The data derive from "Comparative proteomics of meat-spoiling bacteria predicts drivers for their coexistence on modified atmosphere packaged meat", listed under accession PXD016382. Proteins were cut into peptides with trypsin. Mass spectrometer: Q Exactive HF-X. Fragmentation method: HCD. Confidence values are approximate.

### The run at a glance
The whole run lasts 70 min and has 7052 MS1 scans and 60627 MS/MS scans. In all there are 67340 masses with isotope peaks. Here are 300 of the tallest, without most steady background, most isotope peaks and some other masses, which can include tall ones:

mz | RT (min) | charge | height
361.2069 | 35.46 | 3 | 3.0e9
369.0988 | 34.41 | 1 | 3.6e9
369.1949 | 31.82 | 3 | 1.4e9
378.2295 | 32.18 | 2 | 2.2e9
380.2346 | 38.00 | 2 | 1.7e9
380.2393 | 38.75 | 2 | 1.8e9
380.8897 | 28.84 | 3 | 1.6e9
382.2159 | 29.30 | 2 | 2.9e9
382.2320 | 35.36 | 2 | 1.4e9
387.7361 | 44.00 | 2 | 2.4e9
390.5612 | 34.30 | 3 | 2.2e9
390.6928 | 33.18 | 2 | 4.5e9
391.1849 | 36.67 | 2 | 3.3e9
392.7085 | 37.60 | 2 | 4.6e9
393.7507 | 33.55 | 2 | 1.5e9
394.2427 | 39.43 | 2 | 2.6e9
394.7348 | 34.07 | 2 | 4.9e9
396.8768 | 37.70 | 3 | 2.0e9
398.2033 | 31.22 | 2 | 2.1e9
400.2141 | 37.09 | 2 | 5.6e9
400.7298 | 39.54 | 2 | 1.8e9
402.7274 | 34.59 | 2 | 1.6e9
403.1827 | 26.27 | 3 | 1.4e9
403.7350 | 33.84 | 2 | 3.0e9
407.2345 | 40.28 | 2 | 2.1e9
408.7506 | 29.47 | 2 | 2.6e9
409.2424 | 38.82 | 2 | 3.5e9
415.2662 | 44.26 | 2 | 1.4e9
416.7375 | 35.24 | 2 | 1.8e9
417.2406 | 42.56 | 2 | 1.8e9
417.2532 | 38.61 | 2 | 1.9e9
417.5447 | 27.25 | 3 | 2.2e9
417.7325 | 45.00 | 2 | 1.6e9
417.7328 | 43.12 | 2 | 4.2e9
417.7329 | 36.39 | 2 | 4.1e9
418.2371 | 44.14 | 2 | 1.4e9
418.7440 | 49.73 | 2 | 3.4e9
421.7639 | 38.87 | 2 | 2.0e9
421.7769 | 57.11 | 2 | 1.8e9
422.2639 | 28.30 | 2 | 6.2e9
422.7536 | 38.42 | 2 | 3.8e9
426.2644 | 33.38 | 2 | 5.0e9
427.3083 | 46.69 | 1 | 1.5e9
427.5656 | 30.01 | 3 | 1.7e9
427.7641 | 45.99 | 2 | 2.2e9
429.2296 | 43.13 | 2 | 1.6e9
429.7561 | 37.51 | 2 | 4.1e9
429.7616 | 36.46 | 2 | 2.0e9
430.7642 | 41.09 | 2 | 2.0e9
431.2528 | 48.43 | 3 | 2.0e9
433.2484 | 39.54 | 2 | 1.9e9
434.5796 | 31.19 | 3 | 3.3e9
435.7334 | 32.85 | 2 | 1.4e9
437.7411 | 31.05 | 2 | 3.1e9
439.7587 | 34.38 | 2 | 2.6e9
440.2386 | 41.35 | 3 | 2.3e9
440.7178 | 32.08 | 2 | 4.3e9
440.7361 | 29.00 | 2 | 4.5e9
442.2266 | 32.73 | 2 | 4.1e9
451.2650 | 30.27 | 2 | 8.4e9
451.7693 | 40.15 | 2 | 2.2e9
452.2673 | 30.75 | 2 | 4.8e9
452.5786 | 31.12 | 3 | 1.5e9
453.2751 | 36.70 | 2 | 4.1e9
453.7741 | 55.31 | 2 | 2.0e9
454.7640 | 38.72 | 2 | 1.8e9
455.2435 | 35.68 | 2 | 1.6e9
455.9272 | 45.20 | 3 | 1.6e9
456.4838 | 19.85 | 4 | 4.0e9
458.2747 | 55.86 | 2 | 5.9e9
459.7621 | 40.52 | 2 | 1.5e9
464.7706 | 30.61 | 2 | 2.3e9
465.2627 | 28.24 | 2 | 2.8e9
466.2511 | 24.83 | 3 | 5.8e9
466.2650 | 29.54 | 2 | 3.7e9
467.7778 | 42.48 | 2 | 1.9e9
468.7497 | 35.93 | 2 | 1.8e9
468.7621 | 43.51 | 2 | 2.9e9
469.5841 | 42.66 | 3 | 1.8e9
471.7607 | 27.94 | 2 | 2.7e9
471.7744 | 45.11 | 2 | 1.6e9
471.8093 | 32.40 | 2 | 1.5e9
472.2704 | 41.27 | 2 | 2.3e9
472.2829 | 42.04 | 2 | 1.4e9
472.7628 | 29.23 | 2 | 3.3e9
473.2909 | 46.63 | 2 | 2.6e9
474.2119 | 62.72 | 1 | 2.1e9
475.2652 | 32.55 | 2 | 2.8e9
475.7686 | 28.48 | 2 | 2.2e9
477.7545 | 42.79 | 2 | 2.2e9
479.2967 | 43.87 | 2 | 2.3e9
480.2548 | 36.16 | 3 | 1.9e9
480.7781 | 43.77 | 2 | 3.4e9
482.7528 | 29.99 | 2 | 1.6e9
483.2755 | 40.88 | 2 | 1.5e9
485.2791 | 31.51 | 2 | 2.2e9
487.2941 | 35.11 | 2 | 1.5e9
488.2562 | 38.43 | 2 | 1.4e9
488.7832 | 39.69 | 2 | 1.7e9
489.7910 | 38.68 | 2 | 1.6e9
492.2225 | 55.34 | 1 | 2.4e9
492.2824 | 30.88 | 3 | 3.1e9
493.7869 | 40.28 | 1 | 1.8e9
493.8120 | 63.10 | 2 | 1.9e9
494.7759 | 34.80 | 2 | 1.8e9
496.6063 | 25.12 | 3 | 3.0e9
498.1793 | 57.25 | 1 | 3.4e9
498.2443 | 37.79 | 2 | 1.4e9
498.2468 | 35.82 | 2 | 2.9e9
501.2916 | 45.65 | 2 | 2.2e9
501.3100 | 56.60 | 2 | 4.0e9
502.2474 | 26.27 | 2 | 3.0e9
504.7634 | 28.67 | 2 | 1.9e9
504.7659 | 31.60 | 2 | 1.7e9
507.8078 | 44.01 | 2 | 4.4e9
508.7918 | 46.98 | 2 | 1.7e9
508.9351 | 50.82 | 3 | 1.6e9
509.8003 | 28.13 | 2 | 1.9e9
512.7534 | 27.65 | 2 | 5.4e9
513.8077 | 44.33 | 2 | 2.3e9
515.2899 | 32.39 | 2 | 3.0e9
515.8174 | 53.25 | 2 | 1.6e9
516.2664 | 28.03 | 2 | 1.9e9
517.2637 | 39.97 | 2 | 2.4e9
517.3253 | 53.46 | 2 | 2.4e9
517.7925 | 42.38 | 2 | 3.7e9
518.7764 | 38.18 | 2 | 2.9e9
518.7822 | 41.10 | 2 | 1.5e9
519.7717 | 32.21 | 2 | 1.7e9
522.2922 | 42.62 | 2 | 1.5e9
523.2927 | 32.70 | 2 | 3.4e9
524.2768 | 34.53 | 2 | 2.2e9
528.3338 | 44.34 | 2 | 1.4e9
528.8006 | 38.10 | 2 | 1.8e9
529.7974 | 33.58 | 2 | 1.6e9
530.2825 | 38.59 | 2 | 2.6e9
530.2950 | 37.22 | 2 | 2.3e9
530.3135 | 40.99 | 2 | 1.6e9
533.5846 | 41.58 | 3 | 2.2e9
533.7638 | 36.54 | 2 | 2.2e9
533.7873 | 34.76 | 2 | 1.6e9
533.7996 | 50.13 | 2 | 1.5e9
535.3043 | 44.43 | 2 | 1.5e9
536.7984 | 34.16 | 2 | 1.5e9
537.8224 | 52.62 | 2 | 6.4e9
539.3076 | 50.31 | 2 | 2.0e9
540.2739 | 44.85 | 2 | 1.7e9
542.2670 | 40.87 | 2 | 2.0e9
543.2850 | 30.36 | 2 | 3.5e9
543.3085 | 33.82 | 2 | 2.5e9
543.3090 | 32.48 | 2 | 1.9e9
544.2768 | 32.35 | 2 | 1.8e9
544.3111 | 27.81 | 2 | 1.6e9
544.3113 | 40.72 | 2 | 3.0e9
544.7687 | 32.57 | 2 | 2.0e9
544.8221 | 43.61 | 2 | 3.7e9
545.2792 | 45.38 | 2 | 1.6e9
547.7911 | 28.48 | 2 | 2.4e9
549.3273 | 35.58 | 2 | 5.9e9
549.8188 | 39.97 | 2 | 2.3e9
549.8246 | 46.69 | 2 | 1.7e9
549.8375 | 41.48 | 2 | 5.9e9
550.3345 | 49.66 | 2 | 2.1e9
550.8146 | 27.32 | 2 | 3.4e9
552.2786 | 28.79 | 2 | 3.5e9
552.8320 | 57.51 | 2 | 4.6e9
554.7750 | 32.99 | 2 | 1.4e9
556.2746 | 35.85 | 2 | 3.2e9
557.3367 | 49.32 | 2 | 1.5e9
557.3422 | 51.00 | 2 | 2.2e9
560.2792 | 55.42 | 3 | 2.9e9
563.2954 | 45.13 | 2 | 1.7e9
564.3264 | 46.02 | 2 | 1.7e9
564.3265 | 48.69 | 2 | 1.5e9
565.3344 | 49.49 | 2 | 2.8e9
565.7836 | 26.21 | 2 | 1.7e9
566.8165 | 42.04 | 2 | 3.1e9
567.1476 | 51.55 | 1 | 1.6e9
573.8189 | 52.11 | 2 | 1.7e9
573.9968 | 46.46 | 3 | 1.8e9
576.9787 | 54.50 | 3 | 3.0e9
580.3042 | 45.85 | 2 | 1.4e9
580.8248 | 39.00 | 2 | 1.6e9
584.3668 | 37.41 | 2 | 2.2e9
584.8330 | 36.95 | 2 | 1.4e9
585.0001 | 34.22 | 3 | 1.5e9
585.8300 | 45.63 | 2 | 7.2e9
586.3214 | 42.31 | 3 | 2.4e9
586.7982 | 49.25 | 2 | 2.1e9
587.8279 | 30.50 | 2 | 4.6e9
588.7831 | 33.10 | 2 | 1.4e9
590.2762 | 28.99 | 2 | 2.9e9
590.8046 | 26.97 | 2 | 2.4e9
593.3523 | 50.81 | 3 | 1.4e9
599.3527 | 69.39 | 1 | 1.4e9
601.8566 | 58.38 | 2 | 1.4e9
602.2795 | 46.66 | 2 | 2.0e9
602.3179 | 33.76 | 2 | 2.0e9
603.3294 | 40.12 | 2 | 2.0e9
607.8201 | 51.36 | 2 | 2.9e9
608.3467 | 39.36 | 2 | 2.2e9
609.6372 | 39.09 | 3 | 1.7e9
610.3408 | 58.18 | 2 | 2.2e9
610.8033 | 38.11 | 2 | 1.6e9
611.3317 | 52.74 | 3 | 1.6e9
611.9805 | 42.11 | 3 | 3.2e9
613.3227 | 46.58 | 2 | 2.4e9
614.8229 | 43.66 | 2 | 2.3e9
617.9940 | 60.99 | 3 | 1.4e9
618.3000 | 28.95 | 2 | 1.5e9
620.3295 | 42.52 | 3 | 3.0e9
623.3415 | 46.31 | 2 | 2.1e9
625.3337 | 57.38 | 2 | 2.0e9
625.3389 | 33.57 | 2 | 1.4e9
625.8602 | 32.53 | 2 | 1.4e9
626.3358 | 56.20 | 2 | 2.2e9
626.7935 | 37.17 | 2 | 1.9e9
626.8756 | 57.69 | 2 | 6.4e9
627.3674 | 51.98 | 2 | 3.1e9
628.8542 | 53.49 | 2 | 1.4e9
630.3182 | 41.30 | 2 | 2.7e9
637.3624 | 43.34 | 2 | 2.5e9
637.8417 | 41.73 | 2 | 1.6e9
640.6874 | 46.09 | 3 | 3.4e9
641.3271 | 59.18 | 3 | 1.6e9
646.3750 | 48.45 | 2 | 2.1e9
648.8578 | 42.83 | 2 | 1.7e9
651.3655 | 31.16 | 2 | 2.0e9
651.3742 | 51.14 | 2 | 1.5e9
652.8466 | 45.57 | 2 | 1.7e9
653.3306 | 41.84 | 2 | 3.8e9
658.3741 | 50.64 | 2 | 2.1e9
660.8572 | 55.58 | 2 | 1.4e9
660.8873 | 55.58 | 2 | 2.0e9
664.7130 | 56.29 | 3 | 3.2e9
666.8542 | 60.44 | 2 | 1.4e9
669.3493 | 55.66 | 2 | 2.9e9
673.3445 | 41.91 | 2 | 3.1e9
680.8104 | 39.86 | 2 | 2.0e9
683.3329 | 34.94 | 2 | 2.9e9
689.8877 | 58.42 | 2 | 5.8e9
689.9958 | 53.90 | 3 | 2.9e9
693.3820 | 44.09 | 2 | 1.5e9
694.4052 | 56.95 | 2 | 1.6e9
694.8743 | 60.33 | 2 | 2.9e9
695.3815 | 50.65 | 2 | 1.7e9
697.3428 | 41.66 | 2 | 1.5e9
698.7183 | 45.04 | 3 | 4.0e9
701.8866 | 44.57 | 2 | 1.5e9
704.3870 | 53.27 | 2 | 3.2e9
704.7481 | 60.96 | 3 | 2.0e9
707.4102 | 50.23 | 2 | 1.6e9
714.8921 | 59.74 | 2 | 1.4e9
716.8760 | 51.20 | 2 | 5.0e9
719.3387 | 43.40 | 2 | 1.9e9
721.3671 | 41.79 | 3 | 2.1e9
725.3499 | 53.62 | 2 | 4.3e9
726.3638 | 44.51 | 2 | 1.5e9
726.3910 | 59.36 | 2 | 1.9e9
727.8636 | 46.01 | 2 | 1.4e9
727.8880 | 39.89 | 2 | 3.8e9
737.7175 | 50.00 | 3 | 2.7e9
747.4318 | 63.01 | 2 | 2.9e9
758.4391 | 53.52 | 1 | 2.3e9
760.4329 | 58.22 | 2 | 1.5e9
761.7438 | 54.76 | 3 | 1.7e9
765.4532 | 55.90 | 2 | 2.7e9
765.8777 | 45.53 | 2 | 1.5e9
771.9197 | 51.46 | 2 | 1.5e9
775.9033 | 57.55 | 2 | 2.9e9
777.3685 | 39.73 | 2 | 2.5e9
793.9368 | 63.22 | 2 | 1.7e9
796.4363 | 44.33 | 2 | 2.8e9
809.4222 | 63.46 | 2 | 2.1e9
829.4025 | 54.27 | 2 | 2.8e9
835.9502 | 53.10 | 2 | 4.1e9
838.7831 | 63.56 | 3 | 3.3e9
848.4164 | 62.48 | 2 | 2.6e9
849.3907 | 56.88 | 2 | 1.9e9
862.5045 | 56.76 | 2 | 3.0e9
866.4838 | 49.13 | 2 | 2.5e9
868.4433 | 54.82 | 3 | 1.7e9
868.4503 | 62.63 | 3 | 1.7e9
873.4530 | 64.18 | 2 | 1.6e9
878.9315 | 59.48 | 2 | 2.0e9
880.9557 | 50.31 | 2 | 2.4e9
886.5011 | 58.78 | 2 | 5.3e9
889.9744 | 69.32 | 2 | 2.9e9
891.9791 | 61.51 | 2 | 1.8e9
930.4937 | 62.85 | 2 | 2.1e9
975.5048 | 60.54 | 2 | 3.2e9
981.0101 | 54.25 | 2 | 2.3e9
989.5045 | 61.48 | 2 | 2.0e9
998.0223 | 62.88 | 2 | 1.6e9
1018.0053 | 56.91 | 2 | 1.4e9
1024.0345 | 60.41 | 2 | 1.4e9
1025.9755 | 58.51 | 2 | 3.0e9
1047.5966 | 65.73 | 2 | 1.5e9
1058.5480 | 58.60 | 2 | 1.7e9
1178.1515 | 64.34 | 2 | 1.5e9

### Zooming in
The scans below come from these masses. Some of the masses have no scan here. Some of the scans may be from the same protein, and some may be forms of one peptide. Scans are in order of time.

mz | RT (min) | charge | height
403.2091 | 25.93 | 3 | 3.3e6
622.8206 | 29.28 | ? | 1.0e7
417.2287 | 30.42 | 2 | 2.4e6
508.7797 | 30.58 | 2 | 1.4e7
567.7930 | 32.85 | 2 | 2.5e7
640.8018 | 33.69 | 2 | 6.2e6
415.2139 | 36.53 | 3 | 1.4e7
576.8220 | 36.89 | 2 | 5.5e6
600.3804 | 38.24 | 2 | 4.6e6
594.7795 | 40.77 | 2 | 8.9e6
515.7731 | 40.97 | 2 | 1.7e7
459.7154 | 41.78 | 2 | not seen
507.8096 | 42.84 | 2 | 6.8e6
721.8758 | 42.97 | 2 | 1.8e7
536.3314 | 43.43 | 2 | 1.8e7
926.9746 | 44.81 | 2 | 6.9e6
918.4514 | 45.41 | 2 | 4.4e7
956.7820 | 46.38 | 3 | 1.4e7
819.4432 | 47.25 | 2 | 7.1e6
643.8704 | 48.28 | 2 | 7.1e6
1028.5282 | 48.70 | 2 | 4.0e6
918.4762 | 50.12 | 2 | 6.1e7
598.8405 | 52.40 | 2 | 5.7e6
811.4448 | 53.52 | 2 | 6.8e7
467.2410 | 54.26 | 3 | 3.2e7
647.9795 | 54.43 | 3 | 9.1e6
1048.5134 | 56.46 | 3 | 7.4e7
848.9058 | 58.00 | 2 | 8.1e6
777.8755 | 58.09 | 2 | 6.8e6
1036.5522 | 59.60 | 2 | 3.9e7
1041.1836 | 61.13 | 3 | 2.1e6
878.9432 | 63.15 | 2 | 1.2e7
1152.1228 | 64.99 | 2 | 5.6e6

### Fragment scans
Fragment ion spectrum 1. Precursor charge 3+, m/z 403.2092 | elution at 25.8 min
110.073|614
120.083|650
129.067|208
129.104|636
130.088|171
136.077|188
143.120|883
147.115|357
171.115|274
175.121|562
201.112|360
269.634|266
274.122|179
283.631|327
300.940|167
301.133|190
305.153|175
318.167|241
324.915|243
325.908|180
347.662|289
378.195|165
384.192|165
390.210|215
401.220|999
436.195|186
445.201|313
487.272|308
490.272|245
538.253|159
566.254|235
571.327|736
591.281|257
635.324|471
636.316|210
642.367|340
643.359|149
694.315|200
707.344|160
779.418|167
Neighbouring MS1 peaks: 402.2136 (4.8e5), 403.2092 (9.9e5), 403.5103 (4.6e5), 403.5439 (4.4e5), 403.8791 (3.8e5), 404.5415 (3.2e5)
Identified fragments: immonium H 110.07 | b_2 129.07 | immonium Y 136.08 | GL-CO internal 143.12 | GL internal 171.12 | y_1 175.12 | y_3 2+ 201.11 | b_5 2+ 283.63 | HY internal 301.13 | b_7 2+ 347.66 | y_3-NH3 384.19 | y_3 401.22 | b_5 566.25 | y_5 571.33 | y_6 642.37 | b_7 694.32 | y_7 779.42
Peptide call: AGHYHAGLPER, 0.99

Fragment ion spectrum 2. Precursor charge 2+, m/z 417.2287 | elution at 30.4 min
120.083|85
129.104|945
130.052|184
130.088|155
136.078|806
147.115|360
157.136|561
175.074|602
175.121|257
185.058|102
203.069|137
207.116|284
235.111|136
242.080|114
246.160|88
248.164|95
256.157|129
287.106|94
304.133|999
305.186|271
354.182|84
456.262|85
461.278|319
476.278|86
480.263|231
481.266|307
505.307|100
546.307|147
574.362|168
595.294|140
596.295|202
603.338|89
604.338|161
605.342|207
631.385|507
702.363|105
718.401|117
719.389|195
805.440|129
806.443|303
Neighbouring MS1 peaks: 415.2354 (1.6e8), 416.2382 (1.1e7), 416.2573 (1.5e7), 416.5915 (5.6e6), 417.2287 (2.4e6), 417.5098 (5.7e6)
Identified fragments: y_1-H2O 129.10 | y_1-NH3 130.09 | y_1 147.12 | a_2 175.07 | b_2-H2O 185.06 | b_2 203.07 | b_3-H2O 242.08 | y_4 461.28 | y_5 574.36 | y_6 631.39
Peptide call: DSGINSIK, 0.99

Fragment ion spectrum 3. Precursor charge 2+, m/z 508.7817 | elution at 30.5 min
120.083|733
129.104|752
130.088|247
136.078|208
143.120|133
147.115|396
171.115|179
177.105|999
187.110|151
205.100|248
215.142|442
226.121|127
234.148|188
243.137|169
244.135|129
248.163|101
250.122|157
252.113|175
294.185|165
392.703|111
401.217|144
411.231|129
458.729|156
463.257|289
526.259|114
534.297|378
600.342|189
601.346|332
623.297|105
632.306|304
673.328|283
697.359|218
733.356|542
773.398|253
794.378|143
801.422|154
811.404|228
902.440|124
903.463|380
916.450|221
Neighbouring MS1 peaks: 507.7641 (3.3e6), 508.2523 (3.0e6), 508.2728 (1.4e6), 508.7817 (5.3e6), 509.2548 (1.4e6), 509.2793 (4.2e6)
Identified fragments: y_1-H2O 129.10 | y_1-NH3 130.09 | a_2 143.12 | y_1 147.12 | b_2 171.12 | y_2-NH3 187.11 | y_7 632.31 | y_8 733.36 | y_10 903.46
Peptide call: IGITGENGAGK, 0.90
Probable second peptide in the scan: GFNYATQSK [z=2] - b_2 205.10 | y_2 234.15 | y_4 463.26 | y_5 534.30 | y_6 697.36 | y_7 811.40

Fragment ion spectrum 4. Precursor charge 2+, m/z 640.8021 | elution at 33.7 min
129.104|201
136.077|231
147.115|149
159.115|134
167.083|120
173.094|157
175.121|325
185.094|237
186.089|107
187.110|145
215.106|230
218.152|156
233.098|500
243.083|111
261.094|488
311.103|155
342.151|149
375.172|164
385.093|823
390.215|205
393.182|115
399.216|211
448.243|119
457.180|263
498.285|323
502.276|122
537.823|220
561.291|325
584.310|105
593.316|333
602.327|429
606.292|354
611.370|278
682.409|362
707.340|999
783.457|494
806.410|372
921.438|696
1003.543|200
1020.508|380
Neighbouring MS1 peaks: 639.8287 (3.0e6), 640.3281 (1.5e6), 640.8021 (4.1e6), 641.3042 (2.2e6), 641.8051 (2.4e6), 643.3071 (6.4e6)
Identified fragments: y_1 175.12 | VD-CO internal 187.11 | VD internal 215.11 | a_2 233.10 | b_2-H2O 243.08 | b_2 261.09 | b_3-H2O 342.15 | y_3 390.22 | b_4-H2O 457.18 | y_5 606.29 | y_6 707.34 | y_7 806.41 | y_8 921.44 | y_9 1020.51
Peptide call: EMVDVTTDSQR, 0.99

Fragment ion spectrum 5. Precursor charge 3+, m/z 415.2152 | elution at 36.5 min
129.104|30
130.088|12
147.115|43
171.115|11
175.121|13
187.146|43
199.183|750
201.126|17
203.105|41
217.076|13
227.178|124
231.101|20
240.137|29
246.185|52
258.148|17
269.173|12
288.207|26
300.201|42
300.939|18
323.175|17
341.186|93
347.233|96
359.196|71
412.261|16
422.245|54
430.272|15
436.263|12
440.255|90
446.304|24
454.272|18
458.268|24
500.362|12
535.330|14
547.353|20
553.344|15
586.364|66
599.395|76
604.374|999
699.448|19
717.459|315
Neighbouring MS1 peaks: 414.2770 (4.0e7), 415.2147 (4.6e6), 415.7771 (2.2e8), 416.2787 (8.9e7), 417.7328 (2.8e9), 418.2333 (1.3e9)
Identified fragments: none made
Peptide call: unassigned

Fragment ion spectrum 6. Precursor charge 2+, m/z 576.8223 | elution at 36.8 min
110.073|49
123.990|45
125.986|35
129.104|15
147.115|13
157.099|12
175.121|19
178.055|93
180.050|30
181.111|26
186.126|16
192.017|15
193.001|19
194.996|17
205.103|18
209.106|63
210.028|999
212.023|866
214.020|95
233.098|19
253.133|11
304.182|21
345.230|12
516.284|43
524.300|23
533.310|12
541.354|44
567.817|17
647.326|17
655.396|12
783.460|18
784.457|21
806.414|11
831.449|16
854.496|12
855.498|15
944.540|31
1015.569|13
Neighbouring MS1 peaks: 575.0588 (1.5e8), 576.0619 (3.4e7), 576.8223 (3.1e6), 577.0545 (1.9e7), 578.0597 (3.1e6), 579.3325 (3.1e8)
Identified fragments: immonium H 110.07 | y_1-H2O 129.10 | y_1 147.12 | a_2 181.11 | y_2-H2O 186.13 | b_2 209.11 | b_3-H2O 304.18 | y_6 516.28 | precursor-H2O 2+ 567.82 | y_7 647.33 | y_9 831.45 | y_10 944.54 | y_11 1015.57
Peptide call: HALAIMPTGGGK, 0.90

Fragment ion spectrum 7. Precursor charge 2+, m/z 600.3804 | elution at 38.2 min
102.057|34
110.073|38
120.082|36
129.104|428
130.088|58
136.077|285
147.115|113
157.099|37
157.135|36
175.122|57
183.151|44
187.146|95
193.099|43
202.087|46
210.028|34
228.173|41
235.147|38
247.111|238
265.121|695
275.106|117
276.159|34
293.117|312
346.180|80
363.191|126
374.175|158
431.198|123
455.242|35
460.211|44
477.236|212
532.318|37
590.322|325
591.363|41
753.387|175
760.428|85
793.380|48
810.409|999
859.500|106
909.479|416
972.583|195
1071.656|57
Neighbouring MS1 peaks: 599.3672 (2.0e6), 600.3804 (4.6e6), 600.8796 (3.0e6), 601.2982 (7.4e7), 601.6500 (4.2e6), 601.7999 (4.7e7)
Identified fragments: y_1-H2O 129.10 | y_1-NH3 130.09 | y_1 147.12 | b_2 228.17 | y_5 532.32 | y_7 760.43 | y_8 859.50 | y_9 972.58 | y_10 1071.66
Peptide call: KVIVIDNASIK, 0.90
Probable second peptide in the scan: EYVGYLNSEK [z=2] - y_2 276.16 | b_2 293.12 | y_3 363.19 | y_4 477.24 | y_5 590.32 | y_6 753.39 | y_7 810.41 | y_8 909.48

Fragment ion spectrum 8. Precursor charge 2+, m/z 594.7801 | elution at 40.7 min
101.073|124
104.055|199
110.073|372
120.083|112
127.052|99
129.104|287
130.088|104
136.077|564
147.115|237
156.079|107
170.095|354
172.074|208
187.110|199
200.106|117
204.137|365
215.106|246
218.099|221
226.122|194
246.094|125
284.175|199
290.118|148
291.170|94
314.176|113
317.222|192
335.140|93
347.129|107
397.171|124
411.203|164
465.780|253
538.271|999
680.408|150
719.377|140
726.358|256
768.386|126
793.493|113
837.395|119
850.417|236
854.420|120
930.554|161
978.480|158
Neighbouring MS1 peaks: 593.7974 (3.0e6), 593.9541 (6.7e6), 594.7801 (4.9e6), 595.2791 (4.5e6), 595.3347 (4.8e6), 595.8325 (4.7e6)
Identified fragments: immonium Q 101.07 | immonium M 104.06 | y_1-H2O 129.10 | y_1-NH3 130.09 | immonium Y 136.08 | y_1 147.12 | b_2 172.07 | y_2-NH3 187.11 | y_2 204.14 | y_3 317.22 | b_3 335.14 | y_6 726.36 | y_7-NH3 837.40 | y_7 854.42
Peptide call: GNYQDYMIGK, 0.99

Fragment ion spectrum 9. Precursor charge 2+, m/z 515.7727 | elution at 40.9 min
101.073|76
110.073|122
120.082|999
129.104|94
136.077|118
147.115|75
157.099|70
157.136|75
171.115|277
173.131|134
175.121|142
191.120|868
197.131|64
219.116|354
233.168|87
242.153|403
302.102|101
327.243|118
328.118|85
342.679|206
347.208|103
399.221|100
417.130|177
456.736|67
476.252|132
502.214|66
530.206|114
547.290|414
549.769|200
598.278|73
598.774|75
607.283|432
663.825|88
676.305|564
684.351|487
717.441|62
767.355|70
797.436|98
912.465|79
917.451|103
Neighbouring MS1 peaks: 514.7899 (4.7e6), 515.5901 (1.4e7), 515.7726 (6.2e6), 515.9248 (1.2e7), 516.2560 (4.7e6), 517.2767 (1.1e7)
Identified fragments: y_1-H2O 129.10 | y_1 147.12 | b_2 171.12 | b_3 242.15 | y_6 676.31 | y_9 917.45
Peptide call: LGAIPDDMAK, 0.99

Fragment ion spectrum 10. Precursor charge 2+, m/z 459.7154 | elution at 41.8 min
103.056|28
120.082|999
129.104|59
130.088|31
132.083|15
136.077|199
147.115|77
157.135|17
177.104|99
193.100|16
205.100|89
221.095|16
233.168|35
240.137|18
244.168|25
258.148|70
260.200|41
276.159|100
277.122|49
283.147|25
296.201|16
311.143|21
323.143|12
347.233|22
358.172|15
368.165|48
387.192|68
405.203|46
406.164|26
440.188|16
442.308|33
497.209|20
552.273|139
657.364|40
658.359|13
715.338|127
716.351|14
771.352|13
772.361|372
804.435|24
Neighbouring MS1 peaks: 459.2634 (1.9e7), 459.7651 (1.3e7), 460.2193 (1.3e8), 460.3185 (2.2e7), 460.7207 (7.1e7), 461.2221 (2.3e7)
Identified fragments: immonium F 120.08 | immonium Y 136.08 | a_2 177.10 | b_2 205.10 | b_3 368.17 | y_6 771.35
Peptide call: FGYDNFR, 0.80

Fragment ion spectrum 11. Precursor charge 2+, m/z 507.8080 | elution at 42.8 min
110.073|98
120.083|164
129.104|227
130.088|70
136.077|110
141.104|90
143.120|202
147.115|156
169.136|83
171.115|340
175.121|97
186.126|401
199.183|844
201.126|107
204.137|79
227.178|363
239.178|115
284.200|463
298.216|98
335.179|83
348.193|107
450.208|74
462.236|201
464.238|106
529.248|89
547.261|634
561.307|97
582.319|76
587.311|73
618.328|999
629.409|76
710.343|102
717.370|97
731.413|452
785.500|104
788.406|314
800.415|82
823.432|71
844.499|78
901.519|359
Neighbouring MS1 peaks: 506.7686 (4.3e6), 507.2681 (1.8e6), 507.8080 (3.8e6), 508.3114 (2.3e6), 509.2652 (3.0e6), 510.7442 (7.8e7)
Identified fragments: y_1-H2O 129.10 | y_1-NH3 130.09 | a_2 143.12 | y_1 147.12 | b_2 171.12 | y_2-H2O 186.13 | LI-CO internal 199.18 | y_2 204.14 | LI internal 227.18 | b_3 284.20 | y_4 348.19 | y_5 462.24 | y_6 561.31 | y_7 618.33 | y_8 731.41 | y_9 844.50 | y_10 901.52
Peptide call: IGLIGVNGSGK, 0.98

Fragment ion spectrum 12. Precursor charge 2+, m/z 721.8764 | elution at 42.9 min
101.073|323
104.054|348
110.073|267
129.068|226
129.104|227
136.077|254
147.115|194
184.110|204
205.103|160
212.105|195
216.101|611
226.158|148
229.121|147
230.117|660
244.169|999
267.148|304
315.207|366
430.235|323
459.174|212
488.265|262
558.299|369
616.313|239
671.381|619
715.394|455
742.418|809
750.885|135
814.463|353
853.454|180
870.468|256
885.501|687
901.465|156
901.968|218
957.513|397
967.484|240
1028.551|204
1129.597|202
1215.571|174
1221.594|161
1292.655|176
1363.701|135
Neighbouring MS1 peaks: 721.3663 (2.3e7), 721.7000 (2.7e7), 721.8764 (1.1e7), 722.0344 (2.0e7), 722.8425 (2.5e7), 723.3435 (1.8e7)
Identified fragments: immonium Q 101.07 | b_2 229.12 | b_4 459.17 | y_4 488.27 | y_6 715.39 | y_7 814.46 | y_8 885.50
Peptide call: LDDDVAVNLGQQR, 0.99
Probable second peptide in the scan: AGTMTTVHAYTASQALQDAPK [z=3] - b_2 129.07 | y_1 147.12 | b_3 230.12 | y_2 244.17 | y_3 315.21 | y_4 430.24 | y_5 558.30 | y_6 671.38 | y_7 742.42 | y_9 957.51 | y_10 1028.55 | y_11 1129.60 | y_13 1363.70

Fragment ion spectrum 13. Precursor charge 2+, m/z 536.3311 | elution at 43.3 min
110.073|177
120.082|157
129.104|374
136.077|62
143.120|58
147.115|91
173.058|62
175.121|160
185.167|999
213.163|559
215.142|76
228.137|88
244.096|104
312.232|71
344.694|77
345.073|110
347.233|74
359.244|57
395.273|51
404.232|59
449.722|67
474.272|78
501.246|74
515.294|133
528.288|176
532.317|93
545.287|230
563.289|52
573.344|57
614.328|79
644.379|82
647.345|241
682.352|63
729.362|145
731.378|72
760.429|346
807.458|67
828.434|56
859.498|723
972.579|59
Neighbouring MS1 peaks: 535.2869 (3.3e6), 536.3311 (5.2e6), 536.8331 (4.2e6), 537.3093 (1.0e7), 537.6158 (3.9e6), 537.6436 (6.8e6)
Compared with scan 7, this peptide measures about 128.10 Da lighter. Recurring here: that scan's y_1, y_5, y_7, y_8 and y_9.
Identified fragments: y_1-H2O 129.10 | y_1 147.12 | a_2 185.17 | b_2 213.16 | b_3 312.23 | y_3 347.23 | y_5-NH3 515.29 | y_5 532.32 | y_6 647.35 | y_7 760.43 | y_8 859.50 | y_9 972.58
Peptide call: VIVIDNASIK, 0.99

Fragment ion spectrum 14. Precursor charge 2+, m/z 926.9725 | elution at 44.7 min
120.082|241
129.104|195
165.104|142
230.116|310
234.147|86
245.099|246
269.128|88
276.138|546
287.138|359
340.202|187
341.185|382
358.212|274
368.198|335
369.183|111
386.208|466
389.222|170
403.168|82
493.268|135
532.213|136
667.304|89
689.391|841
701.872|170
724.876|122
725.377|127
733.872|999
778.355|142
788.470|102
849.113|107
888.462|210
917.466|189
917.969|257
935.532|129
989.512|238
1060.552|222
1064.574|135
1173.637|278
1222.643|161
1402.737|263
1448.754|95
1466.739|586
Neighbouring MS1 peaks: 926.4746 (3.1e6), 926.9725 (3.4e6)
Identified fragments: immonium F 120.08 | y_1-H2O 129.10 | b_2 230.12 | y_2 234.15 | PM[+15.9949] internal 245.10 | b_3-H2O 269.13 | b_3 287.14 | a_4 358.21 | b_4-H2O 368.20 | b_4-NH3 369.18 | b_4 386.21 | PM[+15.9949]SA internal 403.17 | y_5 493.27 | PM[+15.9949]SAE internal 532.21 | y_7 689.39 | y_14-CH4SO 2+ 701.87 | y_14 2+ 733.87 | precursor-H2O 2+ 917.47 | precursor-H2O 2+ M+1 917.97 | y_9 935.53 | y_10 1064.57 | y_12 1222.64 | y_14-CH4SO 1402.74 | y_14 1466.74
Peptide call: QTGVPM[+15.9949]SAEFVPVSTASK via the M+1 peak, 0.95

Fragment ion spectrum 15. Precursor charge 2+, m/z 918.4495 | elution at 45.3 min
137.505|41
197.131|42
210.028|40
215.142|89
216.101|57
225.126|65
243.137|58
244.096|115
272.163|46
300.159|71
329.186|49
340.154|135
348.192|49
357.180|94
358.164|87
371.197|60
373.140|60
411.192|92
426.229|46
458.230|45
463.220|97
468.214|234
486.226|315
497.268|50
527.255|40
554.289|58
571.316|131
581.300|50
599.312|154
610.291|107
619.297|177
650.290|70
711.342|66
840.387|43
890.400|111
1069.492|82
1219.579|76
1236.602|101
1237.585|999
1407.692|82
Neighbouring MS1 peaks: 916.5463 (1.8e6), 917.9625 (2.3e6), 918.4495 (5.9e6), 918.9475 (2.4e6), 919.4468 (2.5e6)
Identified fragments: a_2 215.14 | b_2-H2O 225.13 | b_2 243.14 | DAG internal 244.10 | LDA internal 300.16 | b_3-H2O 340.15 | y_3 348.19 | LDAG internal 357.18 | b_3 358.16 | b_4-H2O 411.19 | a_5 458.23 | b_5-H2O 468.21 | b_5 486.23 | PATQE internal 527.26 | a_6 571.32 | b_6-H2O 581.30 | b_6 599.31 | y_11-NH3 2+ 610.29 | y_11-NH3 1219.58 | y_11 1236.60
Peptide call: ELDAGLPATQETFNSNK via the M+1 peak, 0.80

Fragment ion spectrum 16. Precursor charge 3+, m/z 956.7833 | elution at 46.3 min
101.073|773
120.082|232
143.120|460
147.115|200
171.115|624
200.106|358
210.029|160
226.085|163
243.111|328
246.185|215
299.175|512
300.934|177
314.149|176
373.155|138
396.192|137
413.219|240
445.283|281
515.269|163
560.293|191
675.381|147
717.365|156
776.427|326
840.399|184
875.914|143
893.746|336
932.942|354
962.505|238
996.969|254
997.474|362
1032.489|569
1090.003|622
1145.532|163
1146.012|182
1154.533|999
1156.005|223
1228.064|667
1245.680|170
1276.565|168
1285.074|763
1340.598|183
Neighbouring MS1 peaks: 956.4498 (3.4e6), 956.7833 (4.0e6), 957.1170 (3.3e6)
Identified fragments: immonium Q 101.07 | immonium F 120.08 | a_2 143.12 | y_1 147.12 | b_2 171.12 | AQ internal 200.11 | QN internal 243.11 | y_2 246.19 | b_3 299.18 | AQN internal 314.15 | b_4-NH3 396.19 | b_4 413.22 | y_4 445.28 | b_5 560.29 | y_6 675.38 | y_12 2+ 717.37 | y_7 776.43 | y_14 2+ 840.40 | y_15 2+ 875.91 | y_16 2+ 932.94 | y_8 962.51 | y_17 2+ 996.97 | y_17 2+ M+1 997.47 | y_18 2+ 1032.49 | y_19 2+ 1090.00 | y_20-H2O 2+ 1145.53 | y_20-NH3 2+ 1146.01 | y_20 2+ 1154.53 | y_21 2+ 1228.06 | y_22-NH3 2+ 1276.57 | y_22 2+ 1285.07 | y_23-NH3 2+ 1340.60
Peptide call: VAQNFEDAQNAMDRDEAWTTEAQVK via the M+1 peak, 0.99

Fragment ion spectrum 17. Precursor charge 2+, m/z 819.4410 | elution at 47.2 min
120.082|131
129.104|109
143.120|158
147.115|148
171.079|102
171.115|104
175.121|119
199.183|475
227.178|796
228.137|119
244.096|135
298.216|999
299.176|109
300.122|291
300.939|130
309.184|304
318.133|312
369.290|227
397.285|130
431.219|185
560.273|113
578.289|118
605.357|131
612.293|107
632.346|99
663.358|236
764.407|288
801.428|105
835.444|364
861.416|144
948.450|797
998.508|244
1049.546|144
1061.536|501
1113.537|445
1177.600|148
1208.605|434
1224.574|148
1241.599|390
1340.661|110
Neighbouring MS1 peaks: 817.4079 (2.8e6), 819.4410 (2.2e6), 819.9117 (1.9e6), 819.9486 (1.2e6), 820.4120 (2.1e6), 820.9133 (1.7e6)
Identified fragments: y_1-H2O 129.10 | AV-CO internal 143.12 | y_1 147.12 | AV internal 171.12 | a_2 199.18 | b_2 227.18 | VQ internal 228.14 | QD internal 244.10 | b_3 298.22 | AVQ internal 299.18 | a_4 369.29 | b_4 397.29 | y_11-H2O 2+ 612.29 | y_6 663.36 | y_7 764.41 | y_8 835.44 | y_9 998.51 | y_10 1113.54 | y_11-CH4SO 1177.60 | y_11-NH3 1224.57 | y_11 1241.60 | y_12 1340.66
Peptide call: LLAVQDYATGM[+15.9949]QALK, 0.99
Probable second peptide in the scan: TSELFISNDQSELR [z=2] - y_1 175.12 | b_3 318.13 | b_4 431.22 | b_5 578.29 | y_5 632.35 | y_7 861.42 | y_8 948.45 | y_9 1061.54 | y_10 1208.61

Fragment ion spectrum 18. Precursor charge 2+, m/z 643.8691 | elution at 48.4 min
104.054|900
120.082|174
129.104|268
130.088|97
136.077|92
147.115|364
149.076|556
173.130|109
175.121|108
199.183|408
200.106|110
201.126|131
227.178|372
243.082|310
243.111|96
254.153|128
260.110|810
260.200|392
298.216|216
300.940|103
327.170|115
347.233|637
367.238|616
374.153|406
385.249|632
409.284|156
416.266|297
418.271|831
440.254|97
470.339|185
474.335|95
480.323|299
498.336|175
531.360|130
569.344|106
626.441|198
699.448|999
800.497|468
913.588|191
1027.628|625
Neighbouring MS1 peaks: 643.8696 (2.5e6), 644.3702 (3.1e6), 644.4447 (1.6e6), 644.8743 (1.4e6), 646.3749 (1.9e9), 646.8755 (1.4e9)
Identified fragments: immonium M 104.05 | y_1-H2O 129.10 | y_1-NH3 130.09 | y_1 147.12 | IL-CO internal 199.18 | IL internal 227.18 | b_2-NH3 243.08 | QN internal 243.11 | b_2 260.11 | y_2 260.20 | TPQ internal 327.17 | b_3 374.15 | LTPQ internal 440.25 | y_4 474.34 | y_10-H2O 2+ 569.34 | y_6 699.45 | y_7 800.50 | y_8 913.59 | y_9 1027.63
Peptide call: MQNLTPQTILK, 0.99

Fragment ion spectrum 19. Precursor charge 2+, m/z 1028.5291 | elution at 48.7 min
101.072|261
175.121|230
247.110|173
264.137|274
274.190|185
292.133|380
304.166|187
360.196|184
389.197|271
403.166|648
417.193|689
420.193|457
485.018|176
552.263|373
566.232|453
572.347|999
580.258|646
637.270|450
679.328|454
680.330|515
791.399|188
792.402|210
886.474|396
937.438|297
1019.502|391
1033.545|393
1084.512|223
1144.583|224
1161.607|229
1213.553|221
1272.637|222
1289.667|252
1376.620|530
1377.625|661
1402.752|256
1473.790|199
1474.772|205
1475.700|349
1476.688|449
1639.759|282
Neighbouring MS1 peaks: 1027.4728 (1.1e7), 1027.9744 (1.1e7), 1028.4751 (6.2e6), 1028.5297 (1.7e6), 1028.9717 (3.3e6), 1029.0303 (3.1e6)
Identified fragments: a_1 101.07 | a_2 264.14 | b_2 292.13 | b_3-NH3 403.17 | b_3 420.19 | b_4-NH3 566.23 | y_5 572.35 | b_5-NH3 637.27 | y_8 886.47 | y_9 1033.55 | y_10-NH3 1144.58 | y_10 1161.61 | y_11-NH3 1272.64 | y_11 1289.67 | y_12 1402.75 | y_13 1473.79
Peptide call: QYQYALQQFGEQPTNIK, 0.99

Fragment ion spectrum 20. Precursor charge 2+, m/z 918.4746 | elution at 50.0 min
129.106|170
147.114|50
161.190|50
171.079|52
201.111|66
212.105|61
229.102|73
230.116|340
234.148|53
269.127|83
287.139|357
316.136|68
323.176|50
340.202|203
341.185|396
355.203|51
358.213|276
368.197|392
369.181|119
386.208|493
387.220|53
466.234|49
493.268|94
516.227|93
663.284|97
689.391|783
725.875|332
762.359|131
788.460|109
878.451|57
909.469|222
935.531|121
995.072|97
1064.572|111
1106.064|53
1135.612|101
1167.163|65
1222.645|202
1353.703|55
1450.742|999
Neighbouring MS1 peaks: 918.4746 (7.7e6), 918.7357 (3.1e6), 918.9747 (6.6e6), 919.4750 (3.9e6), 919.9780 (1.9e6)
Identified fragments: y_1 147.11 | b_2-H2O 212.11 | PM internal 229.10 | b_2 230.12 | y_2 234.15 | b_3-H2O 269.13 | b_3 287.14 | PMS internal 316.14 | TGVP internal 355.20 | a_4 358.21 | b_4-H2O 368.20 | b_4-NH3 369.18 | b_4 386.21 | b_5-NH3 466.23 | y_5 493.27 | PMSAEF internal 663.28 | y_7 689.39 | y_14 2+ 725.88 | y_8 788.46 | precursor-H2O 2+ 909.47 | y_9 935.53 | y_10 1064.57 | y_11 1135.61 | y_12 1222.65 | y_14 1450.74
Peptide call: QTGVPMSAEFVPVSTASK, 0.99

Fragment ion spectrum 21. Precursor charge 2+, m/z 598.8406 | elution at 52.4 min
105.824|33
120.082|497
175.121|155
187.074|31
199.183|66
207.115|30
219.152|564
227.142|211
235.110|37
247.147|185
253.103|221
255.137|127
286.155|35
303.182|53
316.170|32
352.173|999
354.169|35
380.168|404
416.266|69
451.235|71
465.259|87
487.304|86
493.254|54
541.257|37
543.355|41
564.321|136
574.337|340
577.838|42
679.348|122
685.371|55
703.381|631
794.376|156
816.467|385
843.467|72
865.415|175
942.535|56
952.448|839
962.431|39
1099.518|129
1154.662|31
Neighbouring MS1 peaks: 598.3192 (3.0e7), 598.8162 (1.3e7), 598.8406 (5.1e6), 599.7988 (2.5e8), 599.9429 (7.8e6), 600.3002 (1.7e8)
Identified fragments: none made
Peptide call: unassigned

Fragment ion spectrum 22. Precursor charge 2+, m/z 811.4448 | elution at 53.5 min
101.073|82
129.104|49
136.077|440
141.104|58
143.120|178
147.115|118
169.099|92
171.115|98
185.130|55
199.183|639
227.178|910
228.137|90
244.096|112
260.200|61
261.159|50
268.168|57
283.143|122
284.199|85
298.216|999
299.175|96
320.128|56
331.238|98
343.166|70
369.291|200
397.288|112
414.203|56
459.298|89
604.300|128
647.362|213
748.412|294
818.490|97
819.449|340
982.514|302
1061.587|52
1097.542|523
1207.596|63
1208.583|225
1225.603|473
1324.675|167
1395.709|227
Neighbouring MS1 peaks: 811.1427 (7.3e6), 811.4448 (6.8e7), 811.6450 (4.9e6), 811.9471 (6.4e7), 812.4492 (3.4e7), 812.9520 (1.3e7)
Relative to scan 17, the neutral mass is about 15.99 Da lighter. Shared peaks include that scan's b_2, b_3, b_4 and y_1. Moved by the same mass: that scan's y_6 to 647.36, y_7 to 748.41, y_8 to 819.45, y_9 to 982.51, y_10 to 1097.54.
Identified fragments: immonium Q 101.07 | y_1-H2O 129.10 | immonium Y 136.08 | AV-CO internal 143.12 | y_1 147.12 | AV internal 171.12 | LA internal 185.13 | a_2 199.18 | b_2 227.18 | VQ internal 228.14 | QD internal 244.10 | y_2 260.20 | LAV internal 284.20 | b_3 298.22 | AVQ internal 299.18 | y_3 331.24 | VQD internal 343.17 | a_4 369.29 | b_4 397.29 | AVQD internal 414.20 | y_4 459.30 | y_11-H2O 2+ 604.30 | y_6 647.36 | y_7 748.41 | y_8 819.45 | y_9 982.51 | y_10 1097.54 | y_11-H2O 1207.60 | y_11-NH3 1208.58 | y_11 1225.60 | y_12 1324.68 | y_13 1395.71
Peptide call: LLAVQDYATGMQALK, 0.99

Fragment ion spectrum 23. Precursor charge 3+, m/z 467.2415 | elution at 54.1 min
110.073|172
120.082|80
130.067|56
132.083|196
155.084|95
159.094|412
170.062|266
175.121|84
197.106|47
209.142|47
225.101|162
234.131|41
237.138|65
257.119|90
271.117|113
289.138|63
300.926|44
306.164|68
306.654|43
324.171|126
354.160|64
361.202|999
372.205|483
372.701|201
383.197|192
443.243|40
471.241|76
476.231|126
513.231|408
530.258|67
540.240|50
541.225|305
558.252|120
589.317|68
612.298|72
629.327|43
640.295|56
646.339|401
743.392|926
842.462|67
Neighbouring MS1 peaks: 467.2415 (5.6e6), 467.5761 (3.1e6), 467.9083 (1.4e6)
Identified fragments: immonium H 110.07 | immonium F 120.08 | PG internal 155.08 | immonium W 159.09 | y_1 175.12 | SH-CO internal 197.11 | HV-CO internal 209.14 | SH internal 225.10 | HV internal 237.14 | a_2 306.16 | SHV internal 324.17 | y_2 361.20 | PGLD internal 383.20 | FSHV internal 471.24 | y_3 476.23 | a_4 530.26 | b_4-H2O 540.24 | b_4 558.25 | y_4 589.32 | y_5 646.34 | y_6 743.39 | y_7 842.46
Peptide call: WFSHVPGLDWR, 0.99

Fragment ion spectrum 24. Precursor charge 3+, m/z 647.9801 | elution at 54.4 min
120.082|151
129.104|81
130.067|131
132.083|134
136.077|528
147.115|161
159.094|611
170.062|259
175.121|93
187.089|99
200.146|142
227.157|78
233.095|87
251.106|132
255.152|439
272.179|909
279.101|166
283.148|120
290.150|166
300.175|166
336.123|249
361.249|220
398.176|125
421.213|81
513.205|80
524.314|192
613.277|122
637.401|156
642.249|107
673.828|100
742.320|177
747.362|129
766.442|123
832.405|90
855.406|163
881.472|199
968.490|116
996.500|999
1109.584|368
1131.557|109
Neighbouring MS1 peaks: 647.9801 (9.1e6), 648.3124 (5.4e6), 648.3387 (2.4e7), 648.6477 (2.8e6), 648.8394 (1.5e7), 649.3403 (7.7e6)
Identified fragments: immonium F 120.08 | immonium Y 136.08 | y_1 175.12 | a_2 251.11 | b_2 279.10 | y_2 290.15 | b_3 336.12 | y_5 613.28 | y_11 2+ 673.83 | y_6 742.32 | y_12 2+ 747.36 | y_7 855.41 | y_8 968.49 | y_9 1131.56
Peptide call: YDGLFSQYLIEHADDR, 0.99

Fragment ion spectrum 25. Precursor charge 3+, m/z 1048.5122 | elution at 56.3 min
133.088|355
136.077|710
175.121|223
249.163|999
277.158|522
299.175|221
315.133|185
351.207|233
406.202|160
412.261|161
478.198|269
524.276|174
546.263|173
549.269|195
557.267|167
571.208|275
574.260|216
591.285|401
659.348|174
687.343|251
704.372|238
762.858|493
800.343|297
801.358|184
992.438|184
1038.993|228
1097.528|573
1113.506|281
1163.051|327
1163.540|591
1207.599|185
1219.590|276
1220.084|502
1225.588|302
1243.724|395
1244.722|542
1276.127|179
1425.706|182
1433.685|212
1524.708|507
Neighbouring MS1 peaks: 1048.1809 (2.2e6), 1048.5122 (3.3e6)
Identified fragments: none made
Peptide call: unknown

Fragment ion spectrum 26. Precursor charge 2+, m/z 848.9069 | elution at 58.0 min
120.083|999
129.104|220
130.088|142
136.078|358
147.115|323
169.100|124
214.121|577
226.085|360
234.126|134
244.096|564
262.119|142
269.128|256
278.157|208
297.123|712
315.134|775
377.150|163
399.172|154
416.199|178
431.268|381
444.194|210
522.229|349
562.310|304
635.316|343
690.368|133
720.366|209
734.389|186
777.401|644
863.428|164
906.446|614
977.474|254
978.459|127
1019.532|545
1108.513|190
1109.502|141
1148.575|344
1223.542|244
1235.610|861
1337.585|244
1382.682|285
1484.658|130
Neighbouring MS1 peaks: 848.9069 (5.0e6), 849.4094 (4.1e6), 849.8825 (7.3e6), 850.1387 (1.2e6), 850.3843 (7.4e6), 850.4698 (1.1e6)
Identified fragments: immonium F 120.08 | y_1-H2O 129.10 | y_1-NH3 130.09 | y_1 147.12 | b_2-H2O 226.09 | b_2 244.10 | b_3-H2O 297.12 | b_3 315.13 | MGNL internal 416.20 | y_4 431.27 | b_4-H2O 444.19 | y_5 562.31 | y_6 690.37 | y_7 777.40 | y_8 906.45 | y_9 1019.53 | y_10 1148.58 | y_11 1235.61 | y_12 1382.68
Peptide call: ENAFSELESQMGNLK, 0.99
Probable second peptide in the scan: VNFNDMNEVIDEMK [z=2] - b_2 214.12 | y_2 278.16 | y_4 522.23 | y_5 635.32 | y_6 734.39 | y_7 863.43 | y_8 977.47 | y_9 1108.51 | y_10 1223.54 | y_11 1337.59 | y_12 1484.66

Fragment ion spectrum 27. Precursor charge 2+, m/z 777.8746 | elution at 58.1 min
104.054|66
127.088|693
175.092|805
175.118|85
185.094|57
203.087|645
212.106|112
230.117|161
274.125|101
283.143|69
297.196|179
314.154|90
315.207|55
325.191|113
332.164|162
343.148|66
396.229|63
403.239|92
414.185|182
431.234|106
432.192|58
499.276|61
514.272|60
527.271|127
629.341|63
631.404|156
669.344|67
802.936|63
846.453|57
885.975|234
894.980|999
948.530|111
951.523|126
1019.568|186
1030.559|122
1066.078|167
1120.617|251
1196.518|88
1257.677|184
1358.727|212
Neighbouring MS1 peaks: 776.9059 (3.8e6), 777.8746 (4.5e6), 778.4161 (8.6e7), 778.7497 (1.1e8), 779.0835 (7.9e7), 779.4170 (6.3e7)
Identified fragments: immonium M 104.05 | b_9 1196.52
Peptide call: MDRWEYLSDIVAG, 0.60

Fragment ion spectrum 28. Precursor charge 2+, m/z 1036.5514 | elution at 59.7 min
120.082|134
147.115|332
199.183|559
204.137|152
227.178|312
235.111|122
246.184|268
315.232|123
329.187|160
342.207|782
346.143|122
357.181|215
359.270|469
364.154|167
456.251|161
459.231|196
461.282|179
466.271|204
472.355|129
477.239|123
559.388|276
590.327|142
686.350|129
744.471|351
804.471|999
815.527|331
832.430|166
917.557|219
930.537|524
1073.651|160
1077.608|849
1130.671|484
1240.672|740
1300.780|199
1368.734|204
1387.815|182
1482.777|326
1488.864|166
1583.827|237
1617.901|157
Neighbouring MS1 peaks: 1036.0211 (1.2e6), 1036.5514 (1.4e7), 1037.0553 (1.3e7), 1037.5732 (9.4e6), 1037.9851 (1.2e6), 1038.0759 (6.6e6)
Identified fragments: immonium F 120.08 | y_1 147.12 | a_2 199.18 | b_2 227.18 | y_2 246.18 | QSI internal 329.19 | b_3 342.21 | DFT-H2O internal 346.14 | y_3 359.27 | DFT internal 364.15 | y_4 472.36 | IDFT internal 477.24 | y_5 559.39 | b_5 590.33 | y_7 744.47 | b_7 832.43 | y_9 930.54 | y_10 1077.61 | y_11 1240.67 | y_12 1368.73 | y_13 1482.78 | y_14 1583.83
Peptide call: IIDFTNQYFDAGQSILVK, 0.99
Probable second peptide in the scan: AGDLVETSGLGGVIPAGLYVGK [z=2] - y_2 204.14 | b_4 357.18 | b_5 456.25 | y_4 466.27 | y_8 804.47 | y_9 917.56 | y_11 1073.65 | y_12 1130.67 | y_14 1300.78 | y_15 1387.82 | y_16 1488.86 | y_17 1617.90

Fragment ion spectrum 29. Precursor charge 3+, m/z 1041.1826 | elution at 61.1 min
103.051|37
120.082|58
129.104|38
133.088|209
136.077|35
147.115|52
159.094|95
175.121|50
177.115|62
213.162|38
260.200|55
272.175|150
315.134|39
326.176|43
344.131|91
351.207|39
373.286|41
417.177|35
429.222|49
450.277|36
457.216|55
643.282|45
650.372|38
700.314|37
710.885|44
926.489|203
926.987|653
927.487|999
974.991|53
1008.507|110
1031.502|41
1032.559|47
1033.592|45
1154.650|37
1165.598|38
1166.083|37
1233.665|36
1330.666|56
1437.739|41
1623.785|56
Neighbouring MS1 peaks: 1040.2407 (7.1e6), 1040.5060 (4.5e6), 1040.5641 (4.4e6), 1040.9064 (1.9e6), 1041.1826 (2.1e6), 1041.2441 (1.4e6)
Identified fragments: none made
Peptide call: unknown

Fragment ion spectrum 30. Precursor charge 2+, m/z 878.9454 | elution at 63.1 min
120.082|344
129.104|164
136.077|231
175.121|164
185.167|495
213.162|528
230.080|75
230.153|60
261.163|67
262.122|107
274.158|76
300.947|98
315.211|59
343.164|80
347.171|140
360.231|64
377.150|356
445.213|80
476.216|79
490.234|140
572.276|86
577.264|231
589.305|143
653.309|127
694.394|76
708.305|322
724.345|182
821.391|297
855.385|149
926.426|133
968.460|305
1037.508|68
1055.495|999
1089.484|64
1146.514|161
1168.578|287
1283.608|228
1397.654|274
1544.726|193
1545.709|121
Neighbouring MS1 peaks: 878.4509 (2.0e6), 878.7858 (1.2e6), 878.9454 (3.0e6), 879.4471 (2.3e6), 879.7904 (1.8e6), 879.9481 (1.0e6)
Identified fragments: immonium F 120.08 | y_1 175.12 | a_2 185.17 | b_2 213.16 | ND internal 230.08 | LF internal 261.16 | FN internal 262.12 | NDI internal 343.16 | y_3 347.17 | b_3 360.23 | FND internal 377.15 | y_4 476.22 | LFND internal 490.23 | b_5-NH3 572.28 | y_5 577.26 | b_5 589.31 | y_6 708.31 | y_7 821.39 | y_8 968.46 | y_9 1055.50 | y_10 1168.58 | y_11 1283.61 | y_12 1397.65 | y_13 1544.73
Peptide call: VLFNDISFLMTEGDR, 0.99

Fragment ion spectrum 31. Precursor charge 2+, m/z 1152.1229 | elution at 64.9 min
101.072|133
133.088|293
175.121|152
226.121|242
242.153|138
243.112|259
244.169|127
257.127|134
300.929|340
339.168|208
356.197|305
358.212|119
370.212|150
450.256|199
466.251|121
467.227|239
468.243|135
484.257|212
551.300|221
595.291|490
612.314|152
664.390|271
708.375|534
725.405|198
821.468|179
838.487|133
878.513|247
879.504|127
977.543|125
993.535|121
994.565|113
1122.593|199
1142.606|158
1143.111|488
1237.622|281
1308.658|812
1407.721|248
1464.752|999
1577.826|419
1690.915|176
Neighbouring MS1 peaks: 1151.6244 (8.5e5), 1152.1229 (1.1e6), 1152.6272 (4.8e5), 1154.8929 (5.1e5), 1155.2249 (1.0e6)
Identified fragments: a_1 101.07 | y_1 175.12 | LQ internal 242.15 | b_2 243.11 | QQ internal 257.13 | b_3-NH3 339.17 | b_3 356.20 | LQQ internal 370.21 | y_4 450.26 | b_4-H2O 466.25 | b_4-NH3 467.23 | b_4 484.26 | y_5 551.30 | b_5-NH3 595.29 | b_5 612.31 | y_6 664.39 | b_6-NH3 708.38 | b_6 725.41 | b_7-NH3 821.47 | b_7 838.49 | y_8 878.51 | b_9-NH3 977.54 | y_9 993.54 | b_9 994.57 | y_10 1122.59 | precursor-H2O 2+ 1142.61 | precursor-NH3 2+ 1143.11 | y_11 1237.62 | y_12 1308.66 | y_13 1407.72 | y_14 1464.75 | y_15 1577.83 | y_16 1690.92
Peptide call: QNLQQLLGVADEDTILTGFAR via the M+1 peak, 0.99

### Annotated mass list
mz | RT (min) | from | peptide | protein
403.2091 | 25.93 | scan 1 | AGHYHAGLPER | recQ
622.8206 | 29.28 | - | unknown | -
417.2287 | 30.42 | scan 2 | DSGINSIK | Transporter substrate-binding domain-containing protein (A0ABS7V164)
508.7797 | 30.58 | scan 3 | IGITGENGAGK | ABC-F family ATP-binding cassette domain-containing protein (A0AB35G1C3)
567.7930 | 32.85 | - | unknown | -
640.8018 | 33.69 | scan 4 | EMVDVTTDSQR | recQ
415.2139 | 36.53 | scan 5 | unknown | -
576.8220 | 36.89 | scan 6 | HALAIMPTGGGK | recQ
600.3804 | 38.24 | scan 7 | KVIVIDNASIK | ABC-F family ATP-binding cassette domain-containing protein (A0AB35G1C3)
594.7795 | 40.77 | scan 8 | GNYQDYMIGK | ABC-F family ATP-binding cassette domain-containing protein (A0AB35G1C3)
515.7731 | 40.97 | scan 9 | LGAIPDDMAK | ABC-F family ATP-binding cassette domain-containing protein (A0AB35G1C3)
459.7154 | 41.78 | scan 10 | FGYDNFR (uncertain) | recQ, if the peptide is right
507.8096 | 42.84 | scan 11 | IGLIGVNGSGK | ABC-F family ATP-binding cassette domain-containing protein (A0AB35G1C3)
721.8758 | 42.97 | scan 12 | LDDDVAVNLGQQR | ABC-F family ATP-binding cassette domain-containing protein (A0AB35G1C3)
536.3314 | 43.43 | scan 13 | VIVIDNASIK | ABC-F family ATP-binding cassette domain-containing protein (A0AB35G1C3)
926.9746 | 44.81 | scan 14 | QTGVPM[+15.9949]SAEFVPVSTASK via the M+1 peak | Transporter substrate-binding domain-containing protein (A0ABS7V164)
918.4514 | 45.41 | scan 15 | ELDAGLPATQETFNSNK via the M+1 peak (uncertain) | rpoZ, if the peptide is right
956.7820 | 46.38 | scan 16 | VAQNFEDAQNAMDRDEAWTTEAQVK via the M+1 peak | ABC-F family ATP-binding cassette domain-containing protein (A0AB35G1C3)
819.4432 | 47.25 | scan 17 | LLAVQDYATGM[+15.9949]QALK | Transporter substrate-binding domain-containing protein (A0ABS7V164)
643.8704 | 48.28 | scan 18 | MQNLTPQTILK | recQ
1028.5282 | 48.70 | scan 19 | QYQYALQQFGEQPTNIK | ABC-F family ATP-binding cassette domain-containing protein (A0AB35G1C3)
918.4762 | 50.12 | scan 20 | QTGVPMSAEFVPVSTASK | Transporter substrate-binding domain-containing protein (A0ABS7V164)
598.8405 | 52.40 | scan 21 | unknown | -
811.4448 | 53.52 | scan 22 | LLAVQDYATGMQALK | Transporter substrate-binding domain-containing protein (A0ABS7V164)
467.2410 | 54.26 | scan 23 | WFSHVPGLDWR | Transporter substrate-binding domain-containing protein (A0ABS7V164)
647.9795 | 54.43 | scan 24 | YDGLFSQYLIEHADDR | ABC-F family ATP-binding cassette domain-containing protein (A0AB35G1C3)
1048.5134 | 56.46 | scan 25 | unknown | -
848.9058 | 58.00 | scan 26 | ENAFSELESQMGNLK | ABC-F family ATP-binding cassette domain-containing protein (A0AB35G1C3)
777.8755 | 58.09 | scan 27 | MDRWEYLSDIVAG (uncertain) | ABC-F family ATP-binding cassette domain-containing protein (A0AB35G1C3), if the peptide is right
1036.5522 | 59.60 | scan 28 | IIDFTNQYFDAGQSILVK | Transporter substrate-binding domain-containing protein (A0ABS7V164)
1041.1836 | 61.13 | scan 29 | unknown | -
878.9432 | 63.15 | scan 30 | VLFNDISFLMTEGDR | ABC-F family ATP-binding cassette domain-containing protein (A0AB35G1C3)
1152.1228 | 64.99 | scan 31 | QNLQQLLGVADEDTILTGFAR via the M+1 peak | recQ

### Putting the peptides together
- Scans 1, 4, 6, 18 and 31: 5 peptides of DNA helicase RecQ (recQ, A0AB35FZ45). These scans cover residues 1-11, 35-46, 184-204, 257-267 and 403-413 of its 602 residues. Scan 10 may belong here too.
- Scans 2, 14, 17, 20, 22, 23 and 28: 5 peptides of Transporter substrate-binding domain-containing protein (KIJ07_01265, A0ABS7V164). These scans cover residues 90-107, 132-149, 151-158, 188-202 and 273-283 of its 288 residues.
- Scans 3, 7, 8, 9, 11, 12, 13, 16, 19, 24, 26 and 30: 12 peptides of ABC-F family ATP-binding cassette domain-containing protein (KII88_07910, A0AB35G1C3). These scans cover residues 17-42, 100-141, 238-247, 287-314, 318-328, 348-358, 520-535 and 579-588 of its 626 residues. Scan 27 may belong here too.